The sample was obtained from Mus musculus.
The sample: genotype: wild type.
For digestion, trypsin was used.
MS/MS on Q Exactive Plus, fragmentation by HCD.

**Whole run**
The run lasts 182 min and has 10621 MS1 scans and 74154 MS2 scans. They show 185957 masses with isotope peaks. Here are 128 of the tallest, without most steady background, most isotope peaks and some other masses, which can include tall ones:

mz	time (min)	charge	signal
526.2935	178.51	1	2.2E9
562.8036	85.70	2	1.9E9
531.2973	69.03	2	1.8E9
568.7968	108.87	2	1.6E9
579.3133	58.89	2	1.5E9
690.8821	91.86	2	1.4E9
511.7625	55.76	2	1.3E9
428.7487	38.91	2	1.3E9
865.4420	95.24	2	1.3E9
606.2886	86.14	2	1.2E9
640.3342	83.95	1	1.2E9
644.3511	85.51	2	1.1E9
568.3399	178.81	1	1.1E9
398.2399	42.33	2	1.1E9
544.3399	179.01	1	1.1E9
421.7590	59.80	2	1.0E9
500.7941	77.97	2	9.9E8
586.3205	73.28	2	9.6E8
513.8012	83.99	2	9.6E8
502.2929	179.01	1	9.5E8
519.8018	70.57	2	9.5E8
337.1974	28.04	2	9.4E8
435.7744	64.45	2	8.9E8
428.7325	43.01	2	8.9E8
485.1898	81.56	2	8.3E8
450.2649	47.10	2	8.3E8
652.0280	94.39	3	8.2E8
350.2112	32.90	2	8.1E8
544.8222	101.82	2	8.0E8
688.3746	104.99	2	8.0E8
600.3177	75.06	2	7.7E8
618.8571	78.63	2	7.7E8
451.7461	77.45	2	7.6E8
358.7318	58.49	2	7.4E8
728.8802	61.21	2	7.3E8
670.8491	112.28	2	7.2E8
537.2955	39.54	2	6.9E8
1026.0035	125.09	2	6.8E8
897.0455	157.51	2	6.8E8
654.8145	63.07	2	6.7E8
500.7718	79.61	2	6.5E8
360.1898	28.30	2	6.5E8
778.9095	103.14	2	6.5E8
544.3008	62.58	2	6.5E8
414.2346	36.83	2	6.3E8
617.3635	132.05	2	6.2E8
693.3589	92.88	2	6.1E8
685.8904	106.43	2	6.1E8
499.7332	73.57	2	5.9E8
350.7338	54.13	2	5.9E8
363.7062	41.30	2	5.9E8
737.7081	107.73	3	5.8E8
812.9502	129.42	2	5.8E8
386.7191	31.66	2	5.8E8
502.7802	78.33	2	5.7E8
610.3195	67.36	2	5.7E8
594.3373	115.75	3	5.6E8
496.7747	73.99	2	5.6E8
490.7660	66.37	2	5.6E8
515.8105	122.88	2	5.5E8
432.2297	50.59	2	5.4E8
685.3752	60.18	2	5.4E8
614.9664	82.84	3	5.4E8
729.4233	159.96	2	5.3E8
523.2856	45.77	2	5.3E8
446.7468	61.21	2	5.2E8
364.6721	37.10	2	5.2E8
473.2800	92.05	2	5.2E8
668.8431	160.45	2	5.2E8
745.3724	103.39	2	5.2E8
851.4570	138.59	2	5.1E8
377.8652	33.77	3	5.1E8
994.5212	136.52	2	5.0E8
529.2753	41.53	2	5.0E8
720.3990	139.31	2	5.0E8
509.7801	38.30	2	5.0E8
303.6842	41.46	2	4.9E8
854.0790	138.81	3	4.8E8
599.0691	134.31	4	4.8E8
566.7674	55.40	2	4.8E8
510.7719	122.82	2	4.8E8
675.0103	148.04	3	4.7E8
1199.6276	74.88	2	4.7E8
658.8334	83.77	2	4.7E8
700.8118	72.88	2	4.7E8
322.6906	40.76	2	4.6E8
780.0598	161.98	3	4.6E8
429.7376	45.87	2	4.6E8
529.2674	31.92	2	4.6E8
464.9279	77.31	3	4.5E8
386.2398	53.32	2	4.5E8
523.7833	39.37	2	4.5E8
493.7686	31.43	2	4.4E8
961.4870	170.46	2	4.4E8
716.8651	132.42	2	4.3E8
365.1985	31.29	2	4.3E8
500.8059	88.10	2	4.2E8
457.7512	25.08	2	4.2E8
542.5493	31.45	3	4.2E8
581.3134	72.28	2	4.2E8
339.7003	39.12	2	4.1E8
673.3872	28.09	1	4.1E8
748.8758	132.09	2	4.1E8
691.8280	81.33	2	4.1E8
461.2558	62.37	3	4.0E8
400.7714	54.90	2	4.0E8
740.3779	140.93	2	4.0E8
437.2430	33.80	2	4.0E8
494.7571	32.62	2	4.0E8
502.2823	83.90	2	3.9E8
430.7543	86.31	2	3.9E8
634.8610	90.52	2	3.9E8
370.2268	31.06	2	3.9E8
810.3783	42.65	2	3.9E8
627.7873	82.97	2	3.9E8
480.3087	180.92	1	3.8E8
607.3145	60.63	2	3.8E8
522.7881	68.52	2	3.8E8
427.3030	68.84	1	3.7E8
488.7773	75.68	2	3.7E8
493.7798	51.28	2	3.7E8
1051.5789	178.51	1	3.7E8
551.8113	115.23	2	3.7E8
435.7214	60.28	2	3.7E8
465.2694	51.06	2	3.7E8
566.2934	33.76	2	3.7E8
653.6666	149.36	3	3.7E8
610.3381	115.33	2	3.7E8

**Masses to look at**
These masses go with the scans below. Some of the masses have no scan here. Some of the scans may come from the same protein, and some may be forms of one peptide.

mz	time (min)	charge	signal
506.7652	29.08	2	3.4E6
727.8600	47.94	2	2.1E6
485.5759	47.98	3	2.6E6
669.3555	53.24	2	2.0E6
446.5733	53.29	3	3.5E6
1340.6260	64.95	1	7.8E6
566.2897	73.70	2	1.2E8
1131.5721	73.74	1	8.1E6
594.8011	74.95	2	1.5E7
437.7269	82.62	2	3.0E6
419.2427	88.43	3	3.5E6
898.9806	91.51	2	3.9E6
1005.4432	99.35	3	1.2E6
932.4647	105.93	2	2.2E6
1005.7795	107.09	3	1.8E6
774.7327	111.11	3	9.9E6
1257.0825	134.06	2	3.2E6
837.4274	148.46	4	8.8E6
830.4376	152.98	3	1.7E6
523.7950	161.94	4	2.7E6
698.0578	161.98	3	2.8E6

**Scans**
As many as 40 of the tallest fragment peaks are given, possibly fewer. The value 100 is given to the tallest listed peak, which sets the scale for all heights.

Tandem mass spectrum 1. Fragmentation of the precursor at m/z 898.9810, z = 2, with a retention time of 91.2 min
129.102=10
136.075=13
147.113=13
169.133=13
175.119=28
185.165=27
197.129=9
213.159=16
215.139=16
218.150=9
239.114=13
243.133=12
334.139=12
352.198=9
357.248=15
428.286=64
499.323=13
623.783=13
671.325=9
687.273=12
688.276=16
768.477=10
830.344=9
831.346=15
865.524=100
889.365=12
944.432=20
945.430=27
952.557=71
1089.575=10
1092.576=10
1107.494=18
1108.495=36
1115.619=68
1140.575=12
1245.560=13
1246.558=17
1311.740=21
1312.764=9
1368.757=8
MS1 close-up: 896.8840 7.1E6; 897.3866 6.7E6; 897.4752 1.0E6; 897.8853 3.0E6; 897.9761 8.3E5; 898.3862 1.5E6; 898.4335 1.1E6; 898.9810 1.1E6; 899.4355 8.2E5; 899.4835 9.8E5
Ranked matches:
#1 LEEGGPVYSPPAQVVVR, probability 99%
Protein: Mitochondrial proton/calcium exchanger protein (Letm1, Q9Z2I0)
Annotation:
ion	m/z
y8	865.524
y9	952.557
y10	1115.619
y1	175.119
y12	1311.740
a2	215.139
imm Y	136.075
PV-CO internal	169.133
b2	243.133
y7	768.477
PV internal	197.129
y13	1368.757

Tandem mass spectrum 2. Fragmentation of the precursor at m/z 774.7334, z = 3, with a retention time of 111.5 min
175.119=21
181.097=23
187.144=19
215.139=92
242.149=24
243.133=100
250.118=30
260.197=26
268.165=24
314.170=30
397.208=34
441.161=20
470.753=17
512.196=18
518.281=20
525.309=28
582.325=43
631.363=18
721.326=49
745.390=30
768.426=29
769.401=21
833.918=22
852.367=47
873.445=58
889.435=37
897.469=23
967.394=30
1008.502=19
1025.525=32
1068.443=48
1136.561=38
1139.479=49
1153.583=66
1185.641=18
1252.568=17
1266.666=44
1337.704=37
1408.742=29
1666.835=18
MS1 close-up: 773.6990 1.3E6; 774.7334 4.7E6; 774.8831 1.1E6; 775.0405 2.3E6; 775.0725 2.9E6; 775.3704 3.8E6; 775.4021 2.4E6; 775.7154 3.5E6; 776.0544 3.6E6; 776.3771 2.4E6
Ranked matches:
#1 LEATLQEEAAIQQEHLEELK, probability 99%
Protein: Mitochondrial proton/calcium exchanger protein (Letm1, Q9Z2I0)
Annotation:
ion	m/z
b2	243.133
a2	215.139
y9	1153.583
y10	1266.666
y9-NH3	1136.561
y11	1337.704
y15-NH3^2	889.435
b4-H2O	397.208
y8	1025.525
b3	314.170
y12	1408.742
y6	768.426
y2	260.197
LQ internal	242.149
y7	897.469
y14^2	833.918
y13^2	769.401
y4	518.281
y8-NH3	1008.502
y5	631.363
y14	1666.835

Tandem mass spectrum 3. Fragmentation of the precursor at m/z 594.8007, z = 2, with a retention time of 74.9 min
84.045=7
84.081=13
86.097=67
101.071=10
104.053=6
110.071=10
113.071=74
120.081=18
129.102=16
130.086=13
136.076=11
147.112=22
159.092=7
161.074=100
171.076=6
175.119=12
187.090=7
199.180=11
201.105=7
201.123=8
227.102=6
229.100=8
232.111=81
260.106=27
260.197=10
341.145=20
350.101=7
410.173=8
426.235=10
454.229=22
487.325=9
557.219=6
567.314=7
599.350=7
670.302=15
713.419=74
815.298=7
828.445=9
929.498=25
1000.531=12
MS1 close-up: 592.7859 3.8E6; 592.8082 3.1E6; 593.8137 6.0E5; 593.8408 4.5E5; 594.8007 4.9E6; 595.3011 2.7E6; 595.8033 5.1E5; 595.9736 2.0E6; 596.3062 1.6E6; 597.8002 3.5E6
Ranked matches:
#1 [Carbamidomethyl]-MATDPENIIK, probability 85%
#2 M[Carbamidomethyl]ATDPENIIK, probability 5%
Protein: Synaptophysin (Syp, Q62277)
Annotation under the best match:
ion	m/z
a1	161.074
a2	232.111
y6	713.419
imm L/I	86.097
b2	260.106
y8	929.498
PENI internal	454.229
y1	147.112
PEN internal	341.145
y1-H2O	129.102
imm K-NH3	84.081
y1-NH3	130.086
y9	1000.531
y2	260.197
y7	828.445
y4	487.325
imm E-H2O	84.045
PENII internal	567.314
imm M	104.053
PE internal	227.102

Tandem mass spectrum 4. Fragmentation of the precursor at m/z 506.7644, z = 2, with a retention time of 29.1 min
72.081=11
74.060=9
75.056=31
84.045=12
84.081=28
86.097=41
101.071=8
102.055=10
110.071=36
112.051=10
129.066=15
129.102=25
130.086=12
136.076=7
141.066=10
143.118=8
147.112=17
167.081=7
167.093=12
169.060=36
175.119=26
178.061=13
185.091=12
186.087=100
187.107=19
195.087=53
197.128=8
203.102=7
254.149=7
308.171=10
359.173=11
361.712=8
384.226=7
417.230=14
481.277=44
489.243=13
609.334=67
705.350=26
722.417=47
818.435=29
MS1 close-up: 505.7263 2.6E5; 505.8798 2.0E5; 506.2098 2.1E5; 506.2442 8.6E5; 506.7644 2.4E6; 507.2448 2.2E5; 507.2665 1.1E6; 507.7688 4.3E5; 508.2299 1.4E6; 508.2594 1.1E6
Ranked matches:
#1 GHLSNSIER, probability 90%
Protein: Transmembrane protein 132B (Tmem132b, F7BAB2)
Annotation:
ion	m/z
b2	195.087
imm L/I	86.097
imm H	110.071
y7	818.435
y6	705.350
y1	175.119
a2	167.093
imm E-H2O	84.045
imm E	102.055
b3	308.171

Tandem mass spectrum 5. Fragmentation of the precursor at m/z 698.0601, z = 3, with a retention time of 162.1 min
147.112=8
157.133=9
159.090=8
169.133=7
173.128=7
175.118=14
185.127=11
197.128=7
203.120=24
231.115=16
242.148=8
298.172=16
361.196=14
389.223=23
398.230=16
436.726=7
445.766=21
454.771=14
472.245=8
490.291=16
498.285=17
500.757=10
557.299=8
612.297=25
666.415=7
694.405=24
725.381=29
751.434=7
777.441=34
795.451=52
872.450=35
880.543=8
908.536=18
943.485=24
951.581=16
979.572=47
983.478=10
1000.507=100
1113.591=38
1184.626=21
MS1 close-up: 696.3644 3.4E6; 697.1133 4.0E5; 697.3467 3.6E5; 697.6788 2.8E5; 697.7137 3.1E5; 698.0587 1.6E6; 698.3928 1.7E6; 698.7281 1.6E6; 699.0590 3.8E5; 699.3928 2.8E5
Ranked matches:
#1 MRPLPVTLALGAFLNHWR, probability 99%
Protein: Mitochondrial import receptor subunit TOM40B (Tomm40l, Q9CZR3)
Annotation:
ion	m/z
y8	1000.507
b7	795.451
b9	979.572
y9	1113.591
y6	872.450
b7-H2O	777.441
y5	725.381
y4	612.297
y7	943.485
b6	694.405
b7-H2O^2	389.223
b8-H2O^2	445.766
y10	1184.626
b8	908.536
b4	498.285
a9	951.581
b9^2	490.291
b7^2	398.230
b5^2	298.172
y2	361.196
b8^2	454.771
y1	175.118
LA internal	185.127
y8-NH3	983.478
y8^2	500.757
LA-CO internal	157.133
y9^2	557.299
ALG internal	242.148
imm W	159.090
a8	880.543
y7^2	472.245
PV internal	197.128
y6^2	436.726
PV-CO internal	169.133

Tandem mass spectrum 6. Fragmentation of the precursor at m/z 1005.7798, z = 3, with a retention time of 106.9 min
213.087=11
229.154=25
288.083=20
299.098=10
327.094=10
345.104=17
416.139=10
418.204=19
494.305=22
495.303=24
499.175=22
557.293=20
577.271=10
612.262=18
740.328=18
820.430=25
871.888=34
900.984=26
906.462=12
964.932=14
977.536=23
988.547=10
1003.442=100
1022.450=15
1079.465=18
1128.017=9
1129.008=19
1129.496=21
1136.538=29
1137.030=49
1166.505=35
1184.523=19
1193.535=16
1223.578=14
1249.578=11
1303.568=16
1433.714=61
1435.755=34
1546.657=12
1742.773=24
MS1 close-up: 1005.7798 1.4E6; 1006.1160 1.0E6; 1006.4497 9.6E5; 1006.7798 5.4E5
Ranked matches:
#1 NGGN[Deamidated]ATLQVDNWPVNEHYPTGNTDNER selected as M+2, probability 70%
#2 N[Deamidated]GGNATLQVDNWPVNEHYPTGNTDNER selected as M+2, probability 20%
Protein: Neurexin-3 (Nrxn3, Q6P9K9)
Annotation under the best match:
ion	m/z
y9	1003.442
y10	1166.505
y15^2	871.888
y15	1742.773
b6-NH3	499.175
y19^2	1129.008
y3	418.204
y20-NH3^2	1184.523
y18^2	1079.465
b7-NH3	612.262
b8-NH3	740.328
y11	1303.568
y16^2	964.932
y13	1546.657
y21^2	1249.578
PVNEH internal	577.271
b4-NH3	327.094

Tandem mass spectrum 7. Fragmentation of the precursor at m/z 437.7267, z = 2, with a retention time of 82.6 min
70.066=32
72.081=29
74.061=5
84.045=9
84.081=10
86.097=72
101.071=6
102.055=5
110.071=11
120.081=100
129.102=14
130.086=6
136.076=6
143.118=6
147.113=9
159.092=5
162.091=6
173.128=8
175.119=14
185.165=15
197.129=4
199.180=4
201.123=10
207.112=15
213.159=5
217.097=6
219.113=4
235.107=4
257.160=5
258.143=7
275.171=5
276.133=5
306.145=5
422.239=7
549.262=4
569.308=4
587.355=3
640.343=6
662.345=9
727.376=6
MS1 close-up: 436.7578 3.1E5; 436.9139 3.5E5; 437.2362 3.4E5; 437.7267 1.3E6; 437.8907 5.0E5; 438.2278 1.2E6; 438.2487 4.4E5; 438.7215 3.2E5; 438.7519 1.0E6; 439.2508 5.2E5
Ranked matches:
#1 FSAFFQK, probability 99%
Protein: Mitochondrial proton/calcium exchanger protein (Letm1, Q9Z2I0)
Annotation:
ion	m/z
imm F	120.081
a2	207.112
y1-H2O	129.102
imm K-NH3	84.081
y1	147.113
imm Q-NH3	84.045
y3	422.239
y2-NH3	258.143
y6	727.376
imm Q	101.071
y1-NH3	130.086
y5	640.343
b2-H2O	217.097
b3	306.145
y2	275.171
y2-H2O	257.160
b2	235.107
y4	569.308

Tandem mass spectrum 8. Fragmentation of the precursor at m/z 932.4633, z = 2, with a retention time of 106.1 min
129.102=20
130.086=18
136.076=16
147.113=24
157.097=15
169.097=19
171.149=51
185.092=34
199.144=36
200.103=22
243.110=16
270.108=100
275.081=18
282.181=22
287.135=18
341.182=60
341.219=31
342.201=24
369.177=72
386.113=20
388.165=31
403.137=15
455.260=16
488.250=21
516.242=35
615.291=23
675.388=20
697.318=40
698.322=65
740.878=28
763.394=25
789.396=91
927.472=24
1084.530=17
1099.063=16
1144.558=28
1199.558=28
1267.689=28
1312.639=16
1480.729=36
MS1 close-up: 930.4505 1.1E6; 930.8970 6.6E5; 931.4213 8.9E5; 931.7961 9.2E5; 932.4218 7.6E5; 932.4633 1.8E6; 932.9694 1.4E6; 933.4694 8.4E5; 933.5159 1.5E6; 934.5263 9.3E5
Ranked matches:
#1 AQSPPAIN[Deamidated]ASYGPFSVEK, probability 90%
Protein: Transmembrane protein 132B (Tmem132b, F7BAB2)
Annotation:
ion	m/z
b3-NH3	270.108
y15^2	789.396
y14	1480.729
y11	1199.558
y7	763.394
y1	147.113
PAI internal	282.181
b2	200.103
y1-H2O	129.102
y1-NH3	130.086
b3	287.135
y10	1084.530
y12	1312.639
imm Y	136.076

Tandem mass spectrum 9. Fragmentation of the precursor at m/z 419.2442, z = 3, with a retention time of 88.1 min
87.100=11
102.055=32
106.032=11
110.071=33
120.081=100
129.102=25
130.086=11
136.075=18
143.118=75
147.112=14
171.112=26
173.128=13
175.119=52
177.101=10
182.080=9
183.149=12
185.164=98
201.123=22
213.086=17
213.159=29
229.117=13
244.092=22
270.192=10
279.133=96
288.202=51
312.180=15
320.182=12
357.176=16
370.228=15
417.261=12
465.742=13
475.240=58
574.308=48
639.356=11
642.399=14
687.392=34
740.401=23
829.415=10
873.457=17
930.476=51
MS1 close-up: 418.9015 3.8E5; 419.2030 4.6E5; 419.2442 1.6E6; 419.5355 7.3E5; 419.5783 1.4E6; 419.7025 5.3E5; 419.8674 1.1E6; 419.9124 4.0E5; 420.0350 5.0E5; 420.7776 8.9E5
Ranked matches:
#1 LVLGGELVYHR, probability 99%
Protein: Mitochondrial import receptor subunit TOM40B (Tomm40l, Q9CZR3)
Annotation:
ion	m/z
a2	185.164
LG-CO internal	143.118
y3	475.240
y1	175.119
y8	930.476
y4	574.308
y5	687.392
imm H	110.071
imm E	102.055
b2	213.159
LG internal	171.112
GGE internal	244.092
imm Y	136.075
y7	873.457
LGGE internal	357.176
y2	312.180
y8^2	465.742

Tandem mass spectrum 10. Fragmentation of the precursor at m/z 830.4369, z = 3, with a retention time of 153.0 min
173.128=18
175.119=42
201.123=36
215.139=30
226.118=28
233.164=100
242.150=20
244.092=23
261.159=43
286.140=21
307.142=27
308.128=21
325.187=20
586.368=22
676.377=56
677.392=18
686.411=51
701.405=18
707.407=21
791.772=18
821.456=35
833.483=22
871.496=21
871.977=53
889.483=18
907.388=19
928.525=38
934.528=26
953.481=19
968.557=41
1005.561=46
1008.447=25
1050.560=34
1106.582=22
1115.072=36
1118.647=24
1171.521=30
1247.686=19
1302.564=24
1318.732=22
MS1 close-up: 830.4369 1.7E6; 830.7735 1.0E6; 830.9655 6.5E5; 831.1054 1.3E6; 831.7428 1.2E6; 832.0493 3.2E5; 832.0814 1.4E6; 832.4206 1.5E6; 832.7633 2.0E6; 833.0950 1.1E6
Ranked matches:
#1 LFEDELTLDN[Deamidated]LTRPQLVALC[Carbamidomethyl]K, probability 55%
#2 LFEDELTLDNLTRPQ[Deamidated]LVALC[Carbamidomethyl]K, probability 25%
Protein: Mitochondrial proton/calcium exchanger protein (Letm1, Q9Z2I0), if the peptide is right
Annotation under the best match:
ion	m/z
a2	233.164
y15^2	871.977
b2	261.159
y8	928.525
y19^2	1115.072
y14^2	821.456
y18^2	1050.560
y2	307.142
y12^2	707.407

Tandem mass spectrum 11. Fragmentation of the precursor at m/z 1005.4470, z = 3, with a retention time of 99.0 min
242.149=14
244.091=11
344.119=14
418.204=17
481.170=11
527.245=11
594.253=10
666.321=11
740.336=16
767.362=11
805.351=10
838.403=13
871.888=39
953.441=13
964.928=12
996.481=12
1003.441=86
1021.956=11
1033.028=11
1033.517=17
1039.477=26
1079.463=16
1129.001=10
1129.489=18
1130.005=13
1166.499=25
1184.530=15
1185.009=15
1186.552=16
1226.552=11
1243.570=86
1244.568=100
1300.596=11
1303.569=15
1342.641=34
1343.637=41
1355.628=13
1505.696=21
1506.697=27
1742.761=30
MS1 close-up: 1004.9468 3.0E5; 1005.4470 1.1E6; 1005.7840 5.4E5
Ranked matches:
#1 N[Deamidated]GGNATLQVDNWPVNEHYPTGNTDNER selected as M+1, probability 65%
#2 NGGN[Deamidated]ATLQVDNWPVNEHYPTGNTDNER selected as M+1, probability 20%
Protein: Neurexin-3 (Nrxn3, Q6P9K9)
Annotation under the best match:
ion	m/z
y9	1003.441
y15^2	871.888
y15	1742.761
y10	1166.499
y3	418.204
y18^2	1079.463
PVNEHY internal	740.336
y20-NH3^2	1184.530
y11	1303.569
b4	344.119
b10-H2O	953.441
b9-H2O	838.403
y16^2	964.928
y17^2	1021.956
y19^2	1129.001
y7	805.351

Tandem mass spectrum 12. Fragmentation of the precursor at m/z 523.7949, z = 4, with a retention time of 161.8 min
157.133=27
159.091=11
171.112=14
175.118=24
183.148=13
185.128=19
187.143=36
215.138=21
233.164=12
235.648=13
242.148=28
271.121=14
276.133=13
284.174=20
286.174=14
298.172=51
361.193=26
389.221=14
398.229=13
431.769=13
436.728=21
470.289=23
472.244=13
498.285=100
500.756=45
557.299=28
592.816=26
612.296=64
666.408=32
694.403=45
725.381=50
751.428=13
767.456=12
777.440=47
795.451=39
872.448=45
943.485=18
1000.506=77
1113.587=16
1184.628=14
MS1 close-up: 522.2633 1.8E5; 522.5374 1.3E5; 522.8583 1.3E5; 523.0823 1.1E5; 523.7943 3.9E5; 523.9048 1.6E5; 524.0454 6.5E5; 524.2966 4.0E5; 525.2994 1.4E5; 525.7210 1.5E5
Same neutral mass as scan 5, at another charge and at about the same time. Recurring here: scan 5's y6^2, y7, y7^2, y8, y8^2, y9, y9^2 and y10.
Ranked matches:
#1 MRPLPVTLALGAFLNHWR, probability 99%
Protein: Mitochondrial import receptor subunit TOM40B (Tomm40l, Q9CZR3)
Annotation:
ion	m/z
b4	498.285
y8	1000.506
y4	612.296
b5^2	298.172
y5	725.381
b7-H2O	777.440
b6	694.403
y6	872.448
y8^2	500.756
b7	795.451
TL-CO internal	187.143
a6	666.408
ALG internal	242.148
y9^2	557.299
LA-CO internal	157.133
y2	361.193
y10^2	592.816
y1	175.118
a4	470.289
TL internal	215.138
y6^2	436.728
LA internal	185.128
y7	943.485
y9	1113.587
b2-NH3	271.121
TLA internal	286.174
y10	1184.628
b7-H2O^2	389.221
LG internal	171.112
GAF internal	276.133
y7^2	472.244
b7^2	398.229
a7	767.456
imm W	159.091

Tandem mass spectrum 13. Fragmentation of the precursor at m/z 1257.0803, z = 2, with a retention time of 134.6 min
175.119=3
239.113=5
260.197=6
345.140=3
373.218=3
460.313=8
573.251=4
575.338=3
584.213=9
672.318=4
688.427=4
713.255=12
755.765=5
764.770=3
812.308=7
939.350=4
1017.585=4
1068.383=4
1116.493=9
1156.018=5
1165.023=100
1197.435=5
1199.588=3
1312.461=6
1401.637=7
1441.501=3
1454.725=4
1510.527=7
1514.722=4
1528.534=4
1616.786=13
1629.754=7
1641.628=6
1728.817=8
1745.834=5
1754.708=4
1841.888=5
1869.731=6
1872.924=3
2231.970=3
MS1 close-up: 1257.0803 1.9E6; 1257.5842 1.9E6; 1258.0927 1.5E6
Ranked matches:
#1 AIPPGC[Carbamidomethyl]GDEPEEEDESILDTVIK, probability 90%
Protein: Complexin-1 (Cplx1, P63040)
Annotation:
ion	m/z
y21^2	1165.023
y14	1616.786
y20^2	1116.493
PPGC[Carbamidomethyl]GD internal	584.213
y4	460.313
y15-NH3	1728.817
y2	260.197
y21-H2O^2	1156.018
y15	1745.834
y6	688.427
y9	1017.585
y5	575.338
y20	2231.970

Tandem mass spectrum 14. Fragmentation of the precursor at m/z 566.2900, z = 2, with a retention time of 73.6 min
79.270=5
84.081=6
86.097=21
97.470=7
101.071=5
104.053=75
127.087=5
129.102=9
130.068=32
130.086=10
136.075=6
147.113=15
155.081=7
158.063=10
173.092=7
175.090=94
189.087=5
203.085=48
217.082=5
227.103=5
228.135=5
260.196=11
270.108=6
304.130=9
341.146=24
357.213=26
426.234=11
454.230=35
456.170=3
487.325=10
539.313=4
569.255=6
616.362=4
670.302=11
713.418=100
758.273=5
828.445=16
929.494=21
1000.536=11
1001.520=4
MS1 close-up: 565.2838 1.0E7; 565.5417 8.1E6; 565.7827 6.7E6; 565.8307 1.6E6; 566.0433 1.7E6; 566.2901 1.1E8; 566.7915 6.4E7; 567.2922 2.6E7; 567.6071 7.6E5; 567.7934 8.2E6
Compared with scan 3, this peptide measures about 57.02 Da lighter. Recurring here: that scan's y1, y2, y4, y6, y7, y8 and y9. Moved by the same mass: that scan's b2 to 203.085.
Ranked matches:
#1 MATDPENIIK, probability 99%
Protein: Synaptophysin (Syp, Q62277)
Annotation:
ion	m/z
y6	713.418
a2	175.090
imm M	104.053
b2	203.085
PENI internal	454.230
y6^2	357.213
PEN internal	341.146
y8	929.494
imm L/I	86.097
y7	828.445
y1	147.113
y2	260.196
y9	1000.536
y4	487.325
y1-NH3	130.086
y1-H2O	129.102
b3	304.130
AT-H2O internal	155.081
AT internal	173.092
imm K-NH3	84.081
TD internal	217.082
PE internal	227.103
TD-CO internal	189.087
NI internal	228.135
y5	616.362
DPEN internal	456.170

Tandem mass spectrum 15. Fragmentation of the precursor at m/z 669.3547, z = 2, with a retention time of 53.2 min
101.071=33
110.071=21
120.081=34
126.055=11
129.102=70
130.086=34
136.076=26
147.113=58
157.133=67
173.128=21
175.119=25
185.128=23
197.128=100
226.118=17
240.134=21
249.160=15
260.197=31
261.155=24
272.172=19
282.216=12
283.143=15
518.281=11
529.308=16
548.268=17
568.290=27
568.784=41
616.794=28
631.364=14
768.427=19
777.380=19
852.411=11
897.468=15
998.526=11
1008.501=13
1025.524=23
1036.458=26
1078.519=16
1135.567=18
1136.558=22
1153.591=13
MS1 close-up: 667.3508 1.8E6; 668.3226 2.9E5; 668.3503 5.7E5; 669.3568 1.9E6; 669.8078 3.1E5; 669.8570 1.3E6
Relative to scan 2, the neutral mass is about 984.48 Da lighter. Shared peaks include that scan's y2, y4, y5, y6, y7, y8 and y9.
Ranked matches:
#1 AIQQEHLEELK, probability 99%
Protein: Mitochondrial proton/calcium exchanger protein (Letm1, Q9Z2I0)
Annotation:
ion	m/z
y1-H2O	129.102
a2	157.133
y1	147.113
y9-NH3^2	568.784
y1-NH3	130.086
imm Q	101.071
y2	260.197
y9-H2O^2	568.290
b2	185.128
y8	1025.524
y9-NH3	1136.558
imm H	110.071
y6	768.427
y9-H2O	1135.567
b9	1078.519
y7	897.468
y5	631.364
y9	1153.591
y8-NH3	1008.501
y4	518.281

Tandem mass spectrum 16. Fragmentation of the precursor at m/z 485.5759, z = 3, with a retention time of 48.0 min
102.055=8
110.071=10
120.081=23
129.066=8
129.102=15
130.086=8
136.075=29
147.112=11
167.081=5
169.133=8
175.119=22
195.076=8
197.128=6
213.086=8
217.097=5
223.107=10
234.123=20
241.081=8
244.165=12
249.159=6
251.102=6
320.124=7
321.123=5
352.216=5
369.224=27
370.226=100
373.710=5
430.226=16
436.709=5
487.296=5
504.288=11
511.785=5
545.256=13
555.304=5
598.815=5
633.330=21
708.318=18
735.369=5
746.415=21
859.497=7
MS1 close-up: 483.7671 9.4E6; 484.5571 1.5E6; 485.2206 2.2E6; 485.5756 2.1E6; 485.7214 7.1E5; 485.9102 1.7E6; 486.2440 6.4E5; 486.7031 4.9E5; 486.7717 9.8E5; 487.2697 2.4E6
Ranked matches:
#1 EESSYLLESNRK, probability 99%
Protein: Protein RUFY3 (Rufy3, Q9D394)
Annotation:
ion	m/z
imm Y	136.075
y5	633.330
y6	746.415
y1-H2O	129.102
y1	147.112
y4	504.288
b2-H2O	241.081
a1	102.055
y1-NH3	130.086
y7	859.497
y6^2	373.710
y8^2	511.785
y10^2	598.815
y9^2	555.304

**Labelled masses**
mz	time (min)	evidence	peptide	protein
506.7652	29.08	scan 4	GHLSNSIER	Tmem132b
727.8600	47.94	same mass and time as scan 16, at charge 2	EESSYLLESNRK	Rufy3
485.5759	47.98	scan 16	EESSYLLESNRK	Rufy3
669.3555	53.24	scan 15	AIQQEHLEELK	Letm1
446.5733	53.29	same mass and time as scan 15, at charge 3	AIQQEHLEELK	Letm1
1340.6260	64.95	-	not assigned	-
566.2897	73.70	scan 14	MATDPENIIK	Syp
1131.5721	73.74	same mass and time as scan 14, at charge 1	MATDPENIIK	Syp
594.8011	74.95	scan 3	[Carbamidomethyl]-MATDPENIIK (site uncertain)	Syp
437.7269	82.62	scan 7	FSAFFQK	Letm1
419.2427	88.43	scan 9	LVLGGELVYHR	Tomm40l
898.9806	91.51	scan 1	LEEGGPVYSPPAQVVVR	Letm1
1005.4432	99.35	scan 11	N[Deamidated]GGNATLQVDNWPVNEHYPTGNTDNER selected as M+1 (uncertain)	Nrxn3
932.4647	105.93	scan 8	AQSPPAIN[Deamidated]ASYGPFSVEK	Tmem132b
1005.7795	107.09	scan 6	NGGN[Deamidated]ATLQVDNWPVNEHYPTGNTDNER selected as M+2 (uncertain)	Nrxn3
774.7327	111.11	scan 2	LEATLQEEAAIQQEHLEELK	Letm1
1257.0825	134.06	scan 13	AIPPGC[Carbamidomethyl]GDEPEEEDESILDTVIK	Cplx1
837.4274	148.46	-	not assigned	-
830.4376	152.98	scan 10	LFEDELTLDN[Deamidated]LTRPQLVALC[Carbamidomethyl]K (uncertain)	Letm1, if the peptide is right
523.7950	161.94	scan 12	MRPLPVTLALGAFLNHWR	Tomm40l
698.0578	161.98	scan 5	MRPLPVTLALGAFLNHWR	Tomm40l

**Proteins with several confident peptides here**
- Scans 1, 2, 7 and 15: 4 peptides of Mitochondrial proton/calcium exchanger protein (Letm1, Q9Z2I0). These scans cover residues 133-149, 285-291 and 465-484 of its 738 residues. Scan 10 may belong here too.
- Scans 4 and 8: 2 peptides of Transmembrane protein 132B (Tmem132b, F7BAB2). These scans cover residues 81-98 and 815-823 of its 1078 residues.
- Scans 5, 9 and 12: 2 peptides of Mitochondrial import receptor subunit TOM40B (Tomm40l, Q9CZR3). These scans cover residues 176-186 and 279-296 of its 308 residues.